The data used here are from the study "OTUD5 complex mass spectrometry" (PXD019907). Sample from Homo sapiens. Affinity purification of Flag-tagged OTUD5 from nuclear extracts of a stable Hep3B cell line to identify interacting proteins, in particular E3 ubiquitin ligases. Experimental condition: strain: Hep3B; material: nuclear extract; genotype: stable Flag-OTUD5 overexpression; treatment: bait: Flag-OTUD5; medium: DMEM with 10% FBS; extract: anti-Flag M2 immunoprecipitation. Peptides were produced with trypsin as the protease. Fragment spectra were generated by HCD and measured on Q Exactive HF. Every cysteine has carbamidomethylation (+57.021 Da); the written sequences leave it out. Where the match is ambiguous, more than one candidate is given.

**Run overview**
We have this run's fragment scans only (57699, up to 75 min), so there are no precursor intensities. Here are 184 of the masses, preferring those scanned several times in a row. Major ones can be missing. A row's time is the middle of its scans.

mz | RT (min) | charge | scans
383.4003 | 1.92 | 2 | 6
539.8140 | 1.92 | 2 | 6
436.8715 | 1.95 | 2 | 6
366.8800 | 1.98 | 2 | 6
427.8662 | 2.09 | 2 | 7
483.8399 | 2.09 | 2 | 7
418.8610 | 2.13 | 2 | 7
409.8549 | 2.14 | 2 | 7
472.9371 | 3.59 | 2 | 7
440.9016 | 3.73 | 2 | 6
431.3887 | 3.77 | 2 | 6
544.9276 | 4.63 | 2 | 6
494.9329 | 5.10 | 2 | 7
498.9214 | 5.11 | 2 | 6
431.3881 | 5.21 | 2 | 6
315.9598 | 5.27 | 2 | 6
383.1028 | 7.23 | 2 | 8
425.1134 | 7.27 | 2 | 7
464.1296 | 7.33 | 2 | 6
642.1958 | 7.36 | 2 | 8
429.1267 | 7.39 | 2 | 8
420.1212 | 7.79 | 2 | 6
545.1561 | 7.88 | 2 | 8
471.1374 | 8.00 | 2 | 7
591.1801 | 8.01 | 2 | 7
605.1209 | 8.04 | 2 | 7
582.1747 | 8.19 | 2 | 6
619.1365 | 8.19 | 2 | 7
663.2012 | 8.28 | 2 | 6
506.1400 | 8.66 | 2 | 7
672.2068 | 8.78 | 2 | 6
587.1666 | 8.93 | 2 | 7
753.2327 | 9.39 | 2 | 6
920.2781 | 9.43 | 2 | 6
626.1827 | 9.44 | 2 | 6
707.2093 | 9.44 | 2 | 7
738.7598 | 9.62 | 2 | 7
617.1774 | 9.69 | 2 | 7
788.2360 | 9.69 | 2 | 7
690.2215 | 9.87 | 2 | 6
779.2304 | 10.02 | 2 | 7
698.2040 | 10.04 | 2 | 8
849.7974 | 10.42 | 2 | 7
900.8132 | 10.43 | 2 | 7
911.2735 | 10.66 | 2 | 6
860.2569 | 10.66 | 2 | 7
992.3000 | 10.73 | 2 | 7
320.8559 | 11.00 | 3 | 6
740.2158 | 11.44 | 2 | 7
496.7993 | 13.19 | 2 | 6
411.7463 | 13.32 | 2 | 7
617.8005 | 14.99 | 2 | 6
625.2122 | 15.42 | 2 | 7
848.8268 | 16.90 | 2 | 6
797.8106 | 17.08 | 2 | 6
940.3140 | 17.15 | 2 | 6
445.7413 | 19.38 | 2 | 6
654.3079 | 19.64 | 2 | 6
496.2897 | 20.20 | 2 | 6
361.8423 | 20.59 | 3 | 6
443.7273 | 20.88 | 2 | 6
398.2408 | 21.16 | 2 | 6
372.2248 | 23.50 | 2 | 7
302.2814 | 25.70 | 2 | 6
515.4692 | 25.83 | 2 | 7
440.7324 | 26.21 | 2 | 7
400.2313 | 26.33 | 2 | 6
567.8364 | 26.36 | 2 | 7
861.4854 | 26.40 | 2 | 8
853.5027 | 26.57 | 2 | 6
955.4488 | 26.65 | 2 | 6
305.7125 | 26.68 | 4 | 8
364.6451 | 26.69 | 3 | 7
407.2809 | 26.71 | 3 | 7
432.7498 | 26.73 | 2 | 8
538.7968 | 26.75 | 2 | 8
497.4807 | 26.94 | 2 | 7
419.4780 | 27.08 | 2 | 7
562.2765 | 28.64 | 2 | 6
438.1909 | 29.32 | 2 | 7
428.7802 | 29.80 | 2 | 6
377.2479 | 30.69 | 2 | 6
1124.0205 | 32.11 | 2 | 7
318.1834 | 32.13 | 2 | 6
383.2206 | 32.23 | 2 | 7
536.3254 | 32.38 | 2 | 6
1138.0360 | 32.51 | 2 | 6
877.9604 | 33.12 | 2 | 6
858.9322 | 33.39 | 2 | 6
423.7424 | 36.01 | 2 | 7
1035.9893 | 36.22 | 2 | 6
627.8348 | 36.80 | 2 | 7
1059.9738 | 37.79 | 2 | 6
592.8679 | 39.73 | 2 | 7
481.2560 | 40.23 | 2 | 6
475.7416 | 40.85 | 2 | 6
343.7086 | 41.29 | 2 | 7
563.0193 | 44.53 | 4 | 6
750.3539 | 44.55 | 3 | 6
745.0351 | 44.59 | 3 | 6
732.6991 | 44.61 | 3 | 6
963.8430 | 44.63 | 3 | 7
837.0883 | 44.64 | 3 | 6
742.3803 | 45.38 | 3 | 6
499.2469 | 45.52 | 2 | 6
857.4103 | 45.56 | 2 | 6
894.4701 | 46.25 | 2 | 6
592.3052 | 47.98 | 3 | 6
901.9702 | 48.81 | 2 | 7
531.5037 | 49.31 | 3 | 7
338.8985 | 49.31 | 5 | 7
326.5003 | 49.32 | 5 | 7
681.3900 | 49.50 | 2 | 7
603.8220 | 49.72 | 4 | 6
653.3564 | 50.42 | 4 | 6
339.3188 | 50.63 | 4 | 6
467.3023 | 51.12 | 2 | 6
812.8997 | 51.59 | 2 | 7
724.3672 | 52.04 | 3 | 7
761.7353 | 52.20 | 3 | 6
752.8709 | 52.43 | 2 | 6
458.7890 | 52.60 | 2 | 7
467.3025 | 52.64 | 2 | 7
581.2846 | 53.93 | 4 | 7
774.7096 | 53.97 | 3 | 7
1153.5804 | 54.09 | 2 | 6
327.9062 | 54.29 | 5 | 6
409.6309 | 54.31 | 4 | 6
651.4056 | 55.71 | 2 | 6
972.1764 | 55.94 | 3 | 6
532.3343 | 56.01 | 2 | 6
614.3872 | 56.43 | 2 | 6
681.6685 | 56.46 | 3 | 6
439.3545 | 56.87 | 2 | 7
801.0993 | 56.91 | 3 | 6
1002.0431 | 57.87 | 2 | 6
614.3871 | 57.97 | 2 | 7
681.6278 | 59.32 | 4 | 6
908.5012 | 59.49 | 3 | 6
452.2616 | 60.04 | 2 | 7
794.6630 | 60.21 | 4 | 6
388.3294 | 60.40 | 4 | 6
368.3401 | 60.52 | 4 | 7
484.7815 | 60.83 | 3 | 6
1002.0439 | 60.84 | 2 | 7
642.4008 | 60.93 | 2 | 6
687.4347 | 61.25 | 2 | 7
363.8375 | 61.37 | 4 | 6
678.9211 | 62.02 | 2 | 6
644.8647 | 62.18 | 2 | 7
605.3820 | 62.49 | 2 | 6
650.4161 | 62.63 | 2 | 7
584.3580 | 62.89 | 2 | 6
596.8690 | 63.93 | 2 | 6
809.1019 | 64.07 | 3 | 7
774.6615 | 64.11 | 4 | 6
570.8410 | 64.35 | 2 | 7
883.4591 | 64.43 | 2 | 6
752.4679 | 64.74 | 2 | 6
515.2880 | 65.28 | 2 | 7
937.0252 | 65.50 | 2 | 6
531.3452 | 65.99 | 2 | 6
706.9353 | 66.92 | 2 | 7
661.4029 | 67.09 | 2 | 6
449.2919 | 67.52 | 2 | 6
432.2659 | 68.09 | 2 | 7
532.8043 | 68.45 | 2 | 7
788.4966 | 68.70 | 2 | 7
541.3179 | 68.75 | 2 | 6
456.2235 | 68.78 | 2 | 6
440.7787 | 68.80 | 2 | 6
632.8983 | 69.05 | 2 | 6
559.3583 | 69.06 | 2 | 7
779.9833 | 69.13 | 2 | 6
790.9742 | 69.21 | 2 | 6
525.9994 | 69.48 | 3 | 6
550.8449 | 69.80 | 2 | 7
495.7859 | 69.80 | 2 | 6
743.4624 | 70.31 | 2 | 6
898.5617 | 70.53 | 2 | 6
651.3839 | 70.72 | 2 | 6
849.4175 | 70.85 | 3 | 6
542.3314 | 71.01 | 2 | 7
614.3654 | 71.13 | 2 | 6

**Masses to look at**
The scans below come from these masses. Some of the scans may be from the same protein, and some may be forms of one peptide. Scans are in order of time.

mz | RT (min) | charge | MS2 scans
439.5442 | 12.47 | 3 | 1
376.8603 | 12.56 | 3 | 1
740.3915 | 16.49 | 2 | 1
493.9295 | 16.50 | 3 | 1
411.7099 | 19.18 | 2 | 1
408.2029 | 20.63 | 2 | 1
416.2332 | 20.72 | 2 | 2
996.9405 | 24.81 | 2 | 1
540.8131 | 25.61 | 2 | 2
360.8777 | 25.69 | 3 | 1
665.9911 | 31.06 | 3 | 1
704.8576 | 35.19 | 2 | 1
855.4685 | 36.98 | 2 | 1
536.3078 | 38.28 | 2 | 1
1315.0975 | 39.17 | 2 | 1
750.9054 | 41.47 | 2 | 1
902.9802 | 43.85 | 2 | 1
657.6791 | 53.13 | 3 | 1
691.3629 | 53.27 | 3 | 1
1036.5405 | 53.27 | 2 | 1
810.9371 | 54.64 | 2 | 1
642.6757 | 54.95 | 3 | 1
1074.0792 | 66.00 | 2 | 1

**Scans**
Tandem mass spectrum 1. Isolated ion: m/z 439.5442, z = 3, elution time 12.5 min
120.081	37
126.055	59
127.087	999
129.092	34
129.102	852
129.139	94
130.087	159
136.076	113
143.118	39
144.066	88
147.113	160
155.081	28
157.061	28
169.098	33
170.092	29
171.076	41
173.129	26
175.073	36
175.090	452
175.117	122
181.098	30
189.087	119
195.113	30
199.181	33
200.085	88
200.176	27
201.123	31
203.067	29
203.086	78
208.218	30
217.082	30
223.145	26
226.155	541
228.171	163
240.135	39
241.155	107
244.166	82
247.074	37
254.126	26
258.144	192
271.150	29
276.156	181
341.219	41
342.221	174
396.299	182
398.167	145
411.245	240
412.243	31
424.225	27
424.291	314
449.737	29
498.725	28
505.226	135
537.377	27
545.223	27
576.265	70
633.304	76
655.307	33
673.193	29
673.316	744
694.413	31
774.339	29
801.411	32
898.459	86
Fragment matches: y1 = 147.113 | y2 = 276.156 | y5 = 505.226 | y6 = 576.265 | y7 = 673.316 | y8 = 801.411 | y9 = 898.459 | y9^2+ = 449.737 | b2 = 203.086 | y1-18 = 129.102 | y1-17 = 130.087 | y2-18 = 258.144 | y7-18 = 655.307 | a2 = 175.090 | int(PAGGD) = 398.167
Peptide: AMDTPKPAGGDEK [99%]

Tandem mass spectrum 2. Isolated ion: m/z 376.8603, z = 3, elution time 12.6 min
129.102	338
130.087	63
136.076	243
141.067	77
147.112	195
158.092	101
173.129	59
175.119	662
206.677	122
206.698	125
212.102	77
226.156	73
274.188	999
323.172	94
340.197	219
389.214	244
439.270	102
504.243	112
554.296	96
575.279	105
Fragment matches: y1 = 175.119 | y2 = 274.188 | y3 = 389.214 | y4 = 504.243 | y5 = 575.279 | b2 = 226.156 | b3 = 340.197 | b4 = 439.270 | b5 = 554.296 | y1-17 = 158.092 | b3-17 = 323.172 | int(PN) = 212.102
Peptide: KPNVDADDVR [99%]

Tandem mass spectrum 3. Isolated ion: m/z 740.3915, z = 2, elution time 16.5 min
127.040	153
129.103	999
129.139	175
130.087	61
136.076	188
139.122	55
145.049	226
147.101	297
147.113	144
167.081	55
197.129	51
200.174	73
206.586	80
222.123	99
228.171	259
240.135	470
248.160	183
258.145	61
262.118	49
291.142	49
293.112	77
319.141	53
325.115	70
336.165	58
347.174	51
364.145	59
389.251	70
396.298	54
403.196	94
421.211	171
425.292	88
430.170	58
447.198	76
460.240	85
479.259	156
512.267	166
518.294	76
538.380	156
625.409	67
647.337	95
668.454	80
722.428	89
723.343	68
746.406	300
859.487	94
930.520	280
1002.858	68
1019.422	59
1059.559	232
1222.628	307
Fragment matches: y1 = 147.113 | y3 = 389.251 | y4 = 518.294 | y5 = 647.337 | y6 = 746.406 | y7 = 859.487 | y8 = 930.520 | y9 = 1059.559 | y10 = 1222.628 | b2 = 258.145 | b3 = 421.211 | y1-18 = 129.103 | y1-17 = 130.087 | b2-18 = 240.135 | b3-18 = 403.196 | Y immonium = 136.076
Peptide: EKYEAIVEENKK [99%]

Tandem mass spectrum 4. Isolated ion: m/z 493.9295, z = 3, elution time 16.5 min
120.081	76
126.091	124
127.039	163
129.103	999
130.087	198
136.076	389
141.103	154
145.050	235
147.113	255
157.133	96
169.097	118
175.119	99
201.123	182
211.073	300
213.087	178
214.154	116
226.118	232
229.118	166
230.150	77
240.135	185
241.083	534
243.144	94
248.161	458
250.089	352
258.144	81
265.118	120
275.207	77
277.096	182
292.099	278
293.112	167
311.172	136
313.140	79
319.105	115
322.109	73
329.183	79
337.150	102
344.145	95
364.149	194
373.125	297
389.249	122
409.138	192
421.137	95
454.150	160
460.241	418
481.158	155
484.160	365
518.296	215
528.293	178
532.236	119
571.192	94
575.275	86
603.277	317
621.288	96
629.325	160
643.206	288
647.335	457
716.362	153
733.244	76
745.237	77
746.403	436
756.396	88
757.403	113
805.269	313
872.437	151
The same neutral mass as scan 3, in a different charge state and at about the same time. Recurring here: scan 3's b2, y1, y3, y4, y5 and y6.
Fragment matches: y1 = 147.113 | y2 = 275.207 | y3 = 389.249 | y4 = 518.296 | y5 = 647.335 | y6 = 746.403 | b2 = 258.144 | b5 = 621.288 | y1-18 = 129.103 | y1-17 = 130.087 | y5-18 = 629.325 | b2-18 = 240.135 | b4-18 = 532.236 | b6-18 = 716.362 | a2 = 230.150 | int(YEA) = 364.149 | Y immonium = 136.076
Peptide: EKYEAIVEENKK [99%]

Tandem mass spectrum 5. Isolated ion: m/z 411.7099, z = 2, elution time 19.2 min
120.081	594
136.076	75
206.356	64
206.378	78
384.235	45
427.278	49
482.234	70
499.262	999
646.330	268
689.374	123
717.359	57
Fragment matches: b3 = 384.235 | b4 = 499.262 | b5 = 646.330 | b6 = 717.359 | b4-17 = 482.234 | a6 = 689.374 | F immonium = 120.081
Peptide: RLNDFAS [95%]

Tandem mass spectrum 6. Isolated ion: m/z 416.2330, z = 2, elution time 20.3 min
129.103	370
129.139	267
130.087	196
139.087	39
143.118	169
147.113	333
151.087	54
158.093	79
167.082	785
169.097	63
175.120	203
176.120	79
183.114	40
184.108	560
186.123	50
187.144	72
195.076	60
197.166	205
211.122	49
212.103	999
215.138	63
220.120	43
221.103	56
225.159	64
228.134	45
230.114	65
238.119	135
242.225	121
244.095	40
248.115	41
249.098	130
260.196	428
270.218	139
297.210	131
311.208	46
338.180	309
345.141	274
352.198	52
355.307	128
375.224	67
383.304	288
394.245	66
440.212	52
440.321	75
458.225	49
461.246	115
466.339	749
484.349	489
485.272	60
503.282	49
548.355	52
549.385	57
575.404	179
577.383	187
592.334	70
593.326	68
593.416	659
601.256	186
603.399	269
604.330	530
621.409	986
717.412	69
Fragment matches: y1 = 147.113 | y2 = 260.196 | y3 = 375.224 | y4 = 503.282 | y5 = 604.330 | y6 = 717.412 | b3 = 228.134 | y1-18 = 129.103 | y1-17 = 130.087 | y4-18 = 485.272 | b5-17 = 440.212
Peptide: GGLTQDLK [90%]

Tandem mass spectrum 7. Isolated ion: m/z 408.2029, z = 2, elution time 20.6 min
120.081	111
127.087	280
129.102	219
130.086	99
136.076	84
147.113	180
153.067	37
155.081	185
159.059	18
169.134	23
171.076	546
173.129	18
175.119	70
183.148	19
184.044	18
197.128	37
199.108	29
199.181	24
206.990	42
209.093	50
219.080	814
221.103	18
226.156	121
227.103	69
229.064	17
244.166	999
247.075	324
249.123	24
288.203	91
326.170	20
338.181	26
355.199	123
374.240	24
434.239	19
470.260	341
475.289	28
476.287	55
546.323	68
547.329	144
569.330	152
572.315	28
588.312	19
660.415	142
Fragment matches: y1 = 147.113 | y2 = 244.166 | y4 = 470.260 | y5 = 569.330 | b2 = 247.075 | y1-18 = 129.102 | y1-17 = 130.086 | y2-18 = 226.156 | y3-18 = 355.199 | b2-18 = 229.064 | a2 = 219.080 | int(VP-28) = 169.134 | int(VP) = 197.128 | int(PE-28) = 199.108 | int(PE-18) = 209.093 | int(PE) = 227.103 | int(VPE) = 326.170
Peptide: DMVPEPK [95%]

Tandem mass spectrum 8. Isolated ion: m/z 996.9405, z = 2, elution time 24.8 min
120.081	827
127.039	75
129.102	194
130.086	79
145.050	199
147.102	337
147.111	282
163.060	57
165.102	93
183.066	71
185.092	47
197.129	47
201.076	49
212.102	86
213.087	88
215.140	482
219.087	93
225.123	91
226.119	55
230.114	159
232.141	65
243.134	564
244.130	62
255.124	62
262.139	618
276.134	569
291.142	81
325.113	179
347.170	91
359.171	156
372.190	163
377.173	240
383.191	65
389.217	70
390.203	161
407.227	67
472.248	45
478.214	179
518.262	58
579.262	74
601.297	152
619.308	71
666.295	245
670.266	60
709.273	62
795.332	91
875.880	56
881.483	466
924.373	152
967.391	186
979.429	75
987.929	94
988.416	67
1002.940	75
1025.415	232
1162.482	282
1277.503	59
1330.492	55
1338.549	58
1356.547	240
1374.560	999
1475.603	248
Fragment matches: y1 = 147.111 | y2 = 262.139 | y3 = 377.173 | y4 = 478.214 | y5 = 579.262 | y6 = 666.295 | y7 = 795.332 | y8 = 924.373 | y9 = 1025.415 | y10 = 1162.482 | y11 = 1277.503 | y12 = 1374.560 | y13 = 1475.603 | y15^2+ = 875.880 | b2 = 243.134 | b3 = 390.203 | b4 = 518.262 | b5 = 619.308 | y1-18 = 129.102 | y1-17 = 130.086 | y2-18 = 244.130 | y12-18 = 1356.547 | b2-18 = 225.123 | b3-18 = 372.190 | b5-18 = 601.297 | a2 = 215.140 | p-18^2+ = 987.929 | p-17^2+ = 988.416 | int(PD-28) = 185.092 | int(QT-18) = 212.102 | int(PD) = 213.087 | int(QT) = 230.114 | int(FQ) = 276.134 | int(LFQ) = 389.217 | F immonium = 120.081
Peptide: ELFQTPDHTEESTTDDK [99%]

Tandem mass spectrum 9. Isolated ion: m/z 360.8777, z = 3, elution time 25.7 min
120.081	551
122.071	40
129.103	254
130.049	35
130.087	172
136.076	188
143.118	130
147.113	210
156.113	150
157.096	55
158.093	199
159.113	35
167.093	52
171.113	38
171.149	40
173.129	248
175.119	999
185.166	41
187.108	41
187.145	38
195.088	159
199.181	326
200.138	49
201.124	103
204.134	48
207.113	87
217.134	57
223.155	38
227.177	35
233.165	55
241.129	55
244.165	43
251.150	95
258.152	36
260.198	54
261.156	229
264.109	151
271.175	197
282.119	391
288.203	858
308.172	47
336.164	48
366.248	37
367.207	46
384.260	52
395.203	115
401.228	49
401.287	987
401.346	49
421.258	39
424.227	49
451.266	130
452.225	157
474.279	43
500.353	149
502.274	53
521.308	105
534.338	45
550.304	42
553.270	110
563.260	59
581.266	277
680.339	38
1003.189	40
Fragment matches: y1 = 175.119 | y2 = 288.203 | y3 = 401.287 | y4 = 500.353 | b3 = 282.119 | b4 = 395.203 | b5 = 452.225 | b6 = 581.266 | b7 = 680.339 | y1-17 = 158.093 | y2-17 = 271.175 | y3-17 = 384.260 | b3-18 = 264.109 | b6-18 = 563.260 | a4 = 367.207 | a5 = 424.227 | a6 = 553.270 | int(LG-28) = 143.118 | int(GH-28) = 167.093 | int(LG) = 171.113 | int(GH) = 195.088 | int(LI-28) = 199.181 | int(HL-28) = 223.155 | int(LI) = 227.177 | int(HL) = 251.150 | int(GHL) = 308.172
Peptide: SGHLGEVLIR [99%]

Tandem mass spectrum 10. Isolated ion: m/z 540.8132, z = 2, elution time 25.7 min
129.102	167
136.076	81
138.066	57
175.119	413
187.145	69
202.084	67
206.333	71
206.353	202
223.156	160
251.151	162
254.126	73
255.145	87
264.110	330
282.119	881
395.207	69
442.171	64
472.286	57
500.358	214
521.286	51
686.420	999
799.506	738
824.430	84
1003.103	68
The same neutral mass as scan 9, in a different charge state and at about the same time. The peaks in common include that scan's b3, b4, y1 and y4.
Fragment matches: y1 = 175.119 | y4 = 500.358 | y6 = 686.420 | y7 = 799.506 | b3 = 282.119 | b4 = 395.207 | b3-18 = 264.110 | a3 = 254.126 | int(HL-28) = 223.156 | int(HL) = 251.151
Peptide: SGHLGEVLIR [85%]

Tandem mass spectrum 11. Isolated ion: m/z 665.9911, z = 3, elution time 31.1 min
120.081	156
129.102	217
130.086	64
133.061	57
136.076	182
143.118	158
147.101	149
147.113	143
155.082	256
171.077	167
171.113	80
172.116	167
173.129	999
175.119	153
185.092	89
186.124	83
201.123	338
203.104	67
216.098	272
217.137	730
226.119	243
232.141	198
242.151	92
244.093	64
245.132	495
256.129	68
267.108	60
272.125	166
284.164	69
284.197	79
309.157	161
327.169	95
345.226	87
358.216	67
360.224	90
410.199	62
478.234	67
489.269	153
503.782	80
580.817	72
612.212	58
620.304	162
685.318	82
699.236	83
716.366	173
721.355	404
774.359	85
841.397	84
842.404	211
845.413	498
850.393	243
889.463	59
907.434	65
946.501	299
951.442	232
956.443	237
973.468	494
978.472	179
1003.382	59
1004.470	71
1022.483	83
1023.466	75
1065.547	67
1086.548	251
Fragment matches: y1 = 147.113 | y3 = 360.224 | y4 = 489.269 | y5 = 620.304 | y6 = 721.355 | y7 = 850.393 | y8 = 951.442 | y9 = 1022.483 | b2 = 201.123 | y1-18 = 129.102 | y1-17 = 130.086 | y9-18 = 1004.470 | a2 = 173.129 | int(PGA) = 226.119 | int(PGAT) = 327.169
Peptide: TVPGATTTSSAATETMENVK [90%]

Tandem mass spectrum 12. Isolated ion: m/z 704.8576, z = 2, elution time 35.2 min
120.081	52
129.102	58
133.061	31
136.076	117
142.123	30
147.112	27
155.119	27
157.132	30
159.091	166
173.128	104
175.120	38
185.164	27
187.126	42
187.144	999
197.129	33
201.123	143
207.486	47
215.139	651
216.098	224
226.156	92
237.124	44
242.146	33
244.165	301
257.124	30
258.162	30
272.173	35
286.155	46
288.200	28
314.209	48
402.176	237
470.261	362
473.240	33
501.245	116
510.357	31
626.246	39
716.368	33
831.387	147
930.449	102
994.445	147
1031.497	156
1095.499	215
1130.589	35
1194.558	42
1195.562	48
Relative to scan 7, the neutral mass is about 593.31 Da heavier. The peaks in common include that scan's y1, y2 and y4.
Fragment matches: y1 = 147.112 | y2 = 244.165 | y4 = 470.261 | y6 = 716.368 | y7 = 831.387 | y8 = 994.445 | y9 = 1095.499 | y10 = 1194.558 | b2 = 215.139 | b3 = 314.209 | y1-18 = 129.102 | y2-18 = 226.156 | y8-64 = 930.449 | y9-64 = 1031.497 | b2-18 = 197.129 | a2 = 187.144 | int(VT-28) = 173.128 | int(VT) = 201.123 | Y immonium = 136.076 | y10 isotope = 1195.562
Peptide: TLVTYDM(ox)VPEPK [99%]

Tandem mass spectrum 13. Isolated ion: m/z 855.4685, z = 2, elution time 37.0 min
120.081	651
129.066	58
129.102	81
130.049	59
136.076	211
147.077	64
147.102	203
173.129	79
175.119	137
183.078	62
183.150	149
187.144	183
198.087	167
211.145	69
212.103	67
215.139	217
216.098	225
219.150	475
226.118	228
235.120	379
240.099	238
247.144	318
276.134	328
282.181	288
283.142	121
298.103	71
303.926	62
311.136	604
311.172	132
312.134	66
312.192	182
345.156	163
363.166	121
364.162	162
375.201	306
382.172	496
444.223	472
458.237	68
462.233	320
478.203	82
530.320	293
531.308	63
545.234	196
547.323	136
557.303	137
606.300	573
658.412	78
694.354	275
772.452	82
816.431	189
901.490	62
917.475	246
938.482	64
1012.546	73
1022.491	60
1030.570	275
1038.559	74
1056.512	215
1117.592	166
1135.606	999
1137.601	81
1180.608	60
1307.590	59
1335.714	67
Fragment matches: y5 = 530.320 | y6 = 658.412 | y7 = 772.452 | y8 = 901.490 | y9 = 1038.559 | y10 = 1135.606 | y12 = 1335.714 | b2 = 247.144 | b3 = 375.201 | b4 = 462.233 | b8 = 938.482 | b10 = 1180.608 | y10-18 = 1117.592 | b4-18 = 444.223 | b5-18 = 557.303 | a2 = 219.150 | int(PLT) = 312.192 | int(FQS-18) = 345.156 | int(FQS) = 363.166 | int(PHE) = 364.162 | int(PHEN) = 478.203 | int(PHENK) = 606.300 | F immonium = 120.081
Peptide: VFQSLPHENKPLTLS [99%]

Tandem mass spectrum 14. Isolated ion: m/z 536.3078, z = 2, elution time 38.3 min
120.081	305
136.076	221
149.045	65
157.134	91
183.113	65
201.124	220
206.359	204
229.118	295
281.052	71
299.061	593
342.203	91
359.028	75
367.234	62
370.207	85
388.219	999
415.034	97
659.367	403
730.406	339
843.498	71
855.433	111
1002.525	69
Fragment matches: y4 = 388.219 | y7 = 659.367 | y8 = 730.406 | y9 = 843.498 | b2 = 229.118 | b3 = 342.203 | y4-18 = 370.207 | a2 = 201.124
Peptide: LDLAGTLPGSK [90%]

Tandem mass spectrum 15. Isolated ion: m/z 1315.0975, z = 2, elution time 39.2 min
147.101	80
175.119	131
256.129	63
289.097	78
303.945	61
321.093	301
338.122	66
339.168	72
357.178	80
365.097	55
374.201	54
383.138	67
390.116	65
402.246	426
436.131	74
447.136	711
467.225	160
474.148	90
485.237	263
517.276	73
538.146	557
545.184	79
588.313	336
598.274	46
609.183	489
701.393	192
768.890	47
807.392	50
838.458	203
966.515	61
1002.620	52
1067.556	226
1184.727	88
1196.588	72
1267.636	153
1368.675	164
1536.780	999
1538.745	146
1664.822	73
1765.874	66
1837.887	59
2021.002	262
Fragment matches: y1 = 175.119 | y3 = 402.246 | y4 = 517.276 | y5 = 588.313 | y6 = 701.393 | y7 = 838.458 | y8 = 966.515 | y9 = 1067.556 | y10 = 1196.588 | y11 = 1267.636 | y12 = 1368.675 | y14 = 1536.780 | y14^2+ = 768.890 | y15 = 1664.822 | y16 = 1765.874 | y19 = 2021.002 | b2 = 321.093 | b4 = 538.146 | b5 = 609.183 | b4-64 = 474.148 | b5-64 = 545.184 | int(APS) = 256.129 | int(CGA) = 289.097 | int(PSAT) = 357.178 | int(M(ox)CG) = 365.097 | int(M(ox)CGA) = 436.131 | int(PSATQ) = 485.237
Peptide: (ac)-MM(ox)CGAPSATQPATAETQHIADQVR [60%]; or (ac)-M(ox)MCGAPSATQPATAETQHIADQVR [35%]
Too few site-determining ions to place the modification firmly.

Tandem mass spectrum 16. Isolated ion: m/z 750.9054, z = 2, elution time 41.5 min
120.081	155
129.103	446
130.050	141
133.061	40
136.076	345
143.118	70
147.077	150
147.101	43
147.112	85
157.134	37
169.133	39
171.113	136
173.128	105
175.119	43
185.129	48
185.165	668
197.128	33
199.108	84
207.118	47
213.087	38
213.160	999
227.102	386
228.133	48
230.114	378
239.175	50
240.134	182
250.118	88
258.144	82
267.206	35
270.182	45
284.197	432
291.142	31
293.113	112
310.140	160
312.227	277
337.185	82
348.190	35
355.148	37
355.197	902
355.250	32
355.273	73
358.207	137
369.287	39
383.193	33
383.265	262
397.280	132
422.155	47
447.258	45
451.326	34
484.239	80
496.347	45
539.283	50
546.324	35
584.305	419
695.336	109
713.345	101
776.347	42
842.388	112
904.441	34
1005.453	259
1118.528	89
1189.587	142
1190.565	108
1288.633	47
Fragment matches: y1 = 133.061 | y2 = 230.114 | y3 = 358.207 | y5 = 584.305 | y6 = 713.345 | y7 = 842.388 | y8 = 1005.453 | y9 = 1118.528 | y10 = 1189.587 | y11 = 1288.633 | b2 = 213.160 | b3 = 312.227 | b4 = 383.265 | b5 = 496.347 | y2-17 = 213.087 | y6-18 = 695.336 | a2 = 185.165 | a4 = 355.273 | int(VA-28) = 143.118 | int(AL-28) = 157.134 | int(VA) = 171.113 | int(AL) = 185.129 | int(EP-28) = 199.108 | int(EP) = 227.102 | int(EK-18) = 240.134 | int(EK) = 258.144 | int(LVA) = 284.197 | int(YE) = 293.113 | int(PEK-18) = 337.185 | int(ALY) = 348.190 | int(PEK) = 355.197 | int(LVAL) = 397.280 | int(YEE) = 422.155 | int(VALY) = 447.258 | int(EPEK) = 484.239 | Y immonium = 136.076
Peptide: VLVALYEEPEKPN [99%]

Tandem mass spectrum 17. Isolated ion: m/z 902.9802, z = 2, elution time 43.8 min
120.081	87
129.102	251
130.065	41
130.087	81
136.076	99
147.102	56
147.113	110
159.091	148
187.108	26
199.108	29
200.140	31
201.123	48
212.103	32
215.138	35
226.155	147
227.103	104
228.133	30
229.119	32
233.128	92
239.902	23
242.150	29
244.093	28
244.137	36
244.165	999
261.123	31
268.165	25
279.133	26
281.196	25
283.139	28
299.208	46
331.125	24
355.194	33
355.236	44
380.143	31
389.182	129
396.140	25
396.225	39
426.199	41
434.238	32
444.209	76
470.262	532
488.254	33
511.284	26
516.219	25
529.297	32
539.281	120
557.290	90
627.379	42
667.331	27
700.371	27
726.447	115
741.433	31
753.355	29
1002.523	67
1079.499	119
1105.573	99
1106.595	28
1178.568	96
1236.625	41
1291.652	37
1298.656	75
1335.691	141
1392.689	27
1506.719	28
Compared with scan 7, the neutral mass is about 989.55 Da heavier. Shared peaks include that scan's y1, y2 and y4. Moved by the same mass: scan 7's b2 to 1236.625 (b11 here).
Fragment matches: y1 = 147.113 | y2 = 244.165 | y4 = 470.262 | y6 = 700.371 | y9 = 1079.499 | y10 = 1178.568 | y11 = 1291.652 | y12 = 1392.689 | b3 = 299.208 | b6 = 627.379 | b7 = 726.447 | b10 = 1105.573 | b11 = 1236.625 | b12 = 1335.691 | y1-18 = 129.102 | y1-17 = 130.087 | y2-18 = 226.155 | y3-18 = 355.194 | b3-18 = 281.196 | b4-17 = 396.225 | int(PE-28) = 199.108 | int(IN-28) = 200.140 | int(VT) = 201.123 | int(TL) = 215.138 | int(PE) = 227.103 | int(IN) = 228.133 | int(TYD) = 380.143 | Y immonium = 136.076
Peptide: KGINTLVTYDMVPEPK [99%]

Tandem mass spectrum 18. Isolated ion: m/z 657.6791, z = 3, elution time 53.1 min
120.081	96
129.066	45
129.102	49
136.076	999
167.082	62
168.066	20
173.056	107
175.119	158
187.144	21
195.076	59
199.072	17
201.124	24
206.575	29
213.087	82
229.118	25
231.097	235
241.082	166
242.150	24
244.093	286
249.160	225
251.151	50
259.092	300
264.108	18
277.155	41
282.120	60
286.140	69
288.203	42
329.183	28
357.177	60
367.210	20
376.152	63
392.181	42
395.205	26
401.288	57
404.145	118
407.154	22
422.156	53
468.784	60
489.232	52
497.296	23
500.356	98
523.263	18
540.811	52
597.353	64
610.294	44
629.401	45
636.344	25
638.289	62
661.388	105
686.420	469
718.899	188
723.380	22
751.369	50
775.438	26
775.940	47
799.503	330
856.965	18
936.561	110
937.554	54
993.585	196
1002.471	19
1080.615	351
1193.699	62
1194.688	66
Relative to scan 10, the neutral mass is about 890.40 Da heavier. Recurring here: that scan's y1, y4, y6 and y7.
Fragment matches: y1 = 175.119 | y2 = 288.203 | y3 = 401.288 | y4 = 500.356 | y5 = 629.401 | y6 = 686.420 | y7 = 799.503 | y8 = 936.561 | y8^2+ = 468.784 | y9 = 993.585 | y9^2+ = 497.296 | y10 = 1080.615 | y10^2+ = 540.811 | y11 = 1193.699 | y11^2+ = 597.353 | y13^2+ = 661.388 | y14^2+ = 718.899 | y15^2+ = 775.438 | y16^2+ = 856.965 | b2 = 259.092 | b3 = 422.156 | b2-18 = 241.082 | b3-18 = 404.145 | a2 = 231.097 | int(GA) = 129.066 | int(DG) = 173.056 | int(LS) = 201.124 | int(ID) = 229.118 | int(GAL) = 242.150 | int(DGA) = 244.093 | int(YI-28) = 249.160 | int(HL) = 251.151 | int(SGH-18) = 264.108 | int(YI) = 277.155 | int(SGH) = 282.120 | int(IDG) = 286.140 | int(GALS) = 329.183 | int(IDGA) = 357.177 | int(YID) = 392.181 | int(LSGH) = 395.205 | Y immonium = 136.076 | y15^2+ isotope = 775.940
Peptide: EEYIDGALSGHLGEVLIR [99%]

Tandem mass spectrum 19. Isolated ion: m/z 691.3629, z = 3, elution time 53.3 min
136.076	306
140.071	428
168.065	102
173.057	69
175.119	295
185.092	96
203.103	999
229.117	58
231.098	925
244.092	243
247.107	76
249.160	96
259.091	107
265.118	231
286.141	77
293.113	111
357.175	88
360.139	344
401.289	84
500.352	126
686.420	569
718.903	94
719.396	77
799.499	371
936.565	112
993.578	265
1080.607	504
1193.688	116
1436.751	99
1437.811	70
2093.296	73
Compared with scan 18, the neutral mass is about 101.05 Da heavier. The peaks in common include that scan's y4, y6, y7, y8, y9, y10, y11 and y14^2+. Shifted by that mass: that scan's b2 to 360.139 (b3 here).
Fragment matches: y1 = 175.119 | y3 = 401.289 | y4 = 500.352 | y6 = 686.420 | y7 = 799.499 | y8 = 936.565 | y9 = 993.578 | y10 = 1080.607 | y11 = 1193.688 | y14^2+ = 718.903 | b2 = 231.098 | b3 = 360.139 | a2 = 203.103 | int(DG) = 173.057 | int(ID) = 229.117 | int(DGA) = 244.092 | int(EE) = 259.091 | int(EY-28) = 265.118 | int(IDG) = 286.141 | int(EY) = 293.113 | int(IDGA) = 357.175 | Y immonium = 136.076
Peptide: TEEYIDGALSGHLGEVLIR [99%]

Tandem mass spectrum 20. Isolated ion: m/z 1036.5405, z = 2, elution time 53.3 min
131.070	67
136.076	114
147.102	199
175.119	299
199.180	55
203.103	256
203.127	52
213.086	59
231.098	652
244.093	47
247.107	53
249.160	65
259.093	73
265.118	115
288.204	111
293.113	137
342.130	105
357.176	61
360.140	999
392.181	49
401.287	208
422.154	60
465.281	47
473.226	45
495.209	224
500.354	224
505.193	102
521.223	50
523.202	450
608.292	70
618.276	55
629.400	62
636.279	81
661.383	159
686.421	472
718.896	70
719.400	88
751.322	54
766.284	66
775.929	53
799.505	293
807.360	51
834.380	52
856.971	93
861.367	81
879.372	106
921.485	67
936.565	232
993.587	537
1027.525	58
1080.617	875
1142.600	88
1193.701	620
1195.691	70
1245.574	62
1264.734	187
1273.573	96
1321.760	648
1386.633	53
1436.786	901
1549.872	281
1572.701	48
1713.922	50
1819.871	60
Same neutral mass as scan 19, in a different charge state and at about the same time. The peaks in common include scan 19's y4, y6, y7, y8, y9, y10, y11 and y14^2+.
Fragment matches: y1 = 175.119 | y2 = 288.204 | y3 = 401.287 | y4 = 500.354 | y5 = 629.400 | y6 = 686.421 | y7 = 799.505 | y8 = 936.565 | y9 = 993.587 | y10 = 1080.617 | y11 = 1193.701 | y12 = 1264.734 | y13 = 1321.760 | y13^2+ = 661.383 | y14 = 1436.786 | y14^2+ = 718.896 | y15 = 1549.872 | y16^2+ = 856.971 | y17^2+ = 921.485 | b2 = 231.098 | b3 = 360.140 | b4 = 523.202 | b6 = 751.322 | b8 = 879.372 | b12 = 1273.573 | b15 = 1572.701 | b2-18 = 213.086 | b3-18 = 342.130 | b4-18 = 505.193 | b5-18 = 618.276 | b8-18 = 861.367 | a2 = 203.103 | a4 = 495.209 | a12 = 1245.574 | p-18^2+ = 1027.525 | int(DGA) = 244.093 | int(EE) = 259.093 | int(EY-28) = 265.118 | int(EY) = 293.113 | int(IDGA) = 357.176 | int(YID) = 392.181 | int(EEY) = 422.154 | int(EYID) = 521.223 | Y immonium = 136.076 | y14^2+ isotope = 719.400
Peptide: TEEYIDGALSGHLGEVLIR [99%]

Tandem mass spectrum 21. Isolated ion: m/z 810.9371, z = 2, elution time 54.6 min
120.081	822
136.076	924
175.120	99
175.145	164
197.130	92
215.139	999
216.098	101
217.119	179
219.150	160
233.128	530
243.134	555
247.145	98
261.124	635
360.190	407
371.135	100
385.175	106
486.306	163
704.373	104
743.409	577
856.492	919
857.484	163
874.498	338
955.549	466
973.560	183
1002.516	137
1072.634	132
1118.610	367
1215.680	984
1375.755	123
Fragment matches: y2 = 217.119 | y4 = 486.306 | y6 = 743.409 | y7 = 856.492 | y8 = 955.549 | y9 = 1118.610 | y10 = 1215.680 | b2 = 243.134 | a2 = 215.139 | int(YP-28) = 233.128 | int(YP) = 261.124 | int(PYV) = 360.190 | Y immonium = 136.076
Peptide: EIYPYVIQELRPT [99%]

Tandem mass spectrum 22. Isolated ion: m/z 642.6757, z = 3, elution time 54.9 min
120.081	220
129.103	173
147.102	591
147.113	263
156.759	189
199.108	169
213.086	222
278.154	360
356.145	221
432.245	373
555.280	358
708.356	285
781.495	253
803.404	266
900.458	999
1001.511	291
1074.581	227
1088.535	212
Fragment matches: y1 = 147.113 | y4 = 432.245 | y7 = 803.404 | y8 = 900.458 | y9 = 1001.511 | y10 = 1088.535 | b2 = 199.108 | b5 = 555.280 | y1-18 = 129.103 | b7-17 = 708.356 | int(PEE) = 356.145
Peptide: PTLNELGISTPEELGLDK [90%]

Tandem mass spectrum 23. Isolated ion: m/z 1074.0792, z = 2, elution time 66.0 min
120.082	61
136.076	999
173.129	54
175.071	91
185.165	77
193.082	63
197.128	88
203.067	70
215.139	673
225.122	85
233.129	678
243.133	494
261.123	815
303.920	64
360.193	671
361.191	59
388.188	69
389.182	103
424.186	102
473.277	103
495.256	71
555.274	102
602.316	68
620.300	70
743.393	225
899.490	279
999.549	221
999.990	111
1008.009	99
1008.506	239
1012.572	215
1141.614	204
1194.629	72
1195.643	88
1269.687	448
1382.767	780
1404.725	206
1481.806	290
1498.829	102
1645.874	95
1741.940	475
Compared with scan 21, the neutral mass is about 526.28 Da heavier. The peaks in common include that scan's b2. Moved by the same mass: scan 21's y2 to 743.393 (y7 here), y4 to 1012.572 (y9 here), y6 to 1269.687 (y11 here), y7 to 1382.767 (y12 here), y8 to 1481.806 (y13 here).
Fragment matches: y7 = 743.393 | y8 = 899.490 | y9 = 1012.572 | y10 = 1141.614 | y11 = 1269.687 | y12 = 1382.767 | y13 = 1481.806 | y15 = 1741.940 | b2 = 243.133 | b11 = 1404.725 | b2-18 = 225.122 | b3-18 = 388.188 | a2 = 215.139 | int(YP-28) = 233.129 | int(YP) = 261.123 | int(PYV) = 360.193 | int(YPY) = 424.186 | int(PYVI) = 473.277 | int(PTLNE) = 555.274 | Y immonium = 136.076
Peptide: EIYPYVIQELRPTLNELG [99%]

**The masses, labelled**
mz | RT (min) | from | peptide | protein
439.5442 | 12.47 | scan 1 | AMDTPKPAGGDEK | MKI67
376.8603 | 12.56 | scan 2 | KPNVDADDVR | TAF9B
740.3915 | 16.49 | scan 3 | EKYEAIVEENKK | MYCBP
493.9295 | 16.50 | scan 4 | EKYEAIVEENKK | MYCBP
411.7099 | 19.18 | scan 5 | RLNDFAS | COX5A
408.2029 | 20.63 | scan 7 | DMVPEPK | COX5A
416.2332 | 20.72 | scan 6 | GGLTQDLK | COA7
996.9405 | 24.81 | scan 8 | ELFQTPDHTEESTTDDK | MKI67
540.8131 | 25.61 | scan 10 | SGHLGEVLIR | SNRPF
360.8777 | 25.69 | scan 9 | SGHLGEVLIR | SNRPF
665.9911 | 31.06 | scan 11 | TVPGATTTSSAATETMENVK | TAF4
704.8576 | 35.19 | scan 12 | TLVTYDM(ox)VPEPK | COX5A
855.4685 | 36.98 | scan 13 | VFQSLPHENKPLTLS | CSTB
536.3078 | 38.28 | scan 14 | LDLAGTLPGSK | MKI67
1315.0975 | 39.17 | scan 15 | (ac)-MM(ox)CGAPSATQPATAETQHIADQVR (site uncertain) | CSTB
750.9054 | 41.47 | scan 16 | VLVALYEEPEKPN | MYCBP
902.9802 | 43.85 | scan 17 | KGINTLVTYDMVPEPK | COX5A
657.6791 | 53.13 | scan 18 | EEYIDGALSGHLGEVLIR | SNRPF
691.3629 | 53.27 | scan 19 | TEEYIDGALSGHLGEVLIR | SNRPF
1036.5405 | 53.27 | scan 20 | TEEYIDGALSGHLGEVLIR | SNRPF
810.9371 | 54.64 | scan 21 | EIYPYVIQELRPT | COX5A
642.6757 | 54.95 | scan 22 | PTLNELGISTPEELGLDK | COX5A
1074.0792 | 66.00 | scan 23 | EIYPYVIQELRPTLNELG | COX5A

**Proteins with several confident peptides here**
- Scans 1, 8 and 14: 3 peptides of Proliferation marker protein Ki-67 (MKI67, P46013). These scans cover residues 1198-1208, 2081-2097 and 2265-2277 of its 3256 residues.
- Scans 3, 4 and 16: 2 peptides of c-Myc-binding protein (MYCBP, Q99417). These scans cover residues 30-42 and 74-85 of its 103 residues.
- Scans 5, 7, 12, 17, 21, 22 and 23: 7 peptides of Cytochrome c oxidase subunit 5A, mitochondrial (COX5A, P20674). These scans cover residues 72-87, 98-104 and 121-149 of its 150 residues.
- Scans 9, 10, 18, 19 and 20: 3 peptides of Small nuclear ribonucleoprotein F (SNRPF, P62306). These scans cover residues 47-65 of its 86 residues.
- Scans 13 and 15: 2 peptides of Cystatin-B (CSTB, P04080). These scans cover residues 1-24 and 69-83 of its 98 residues.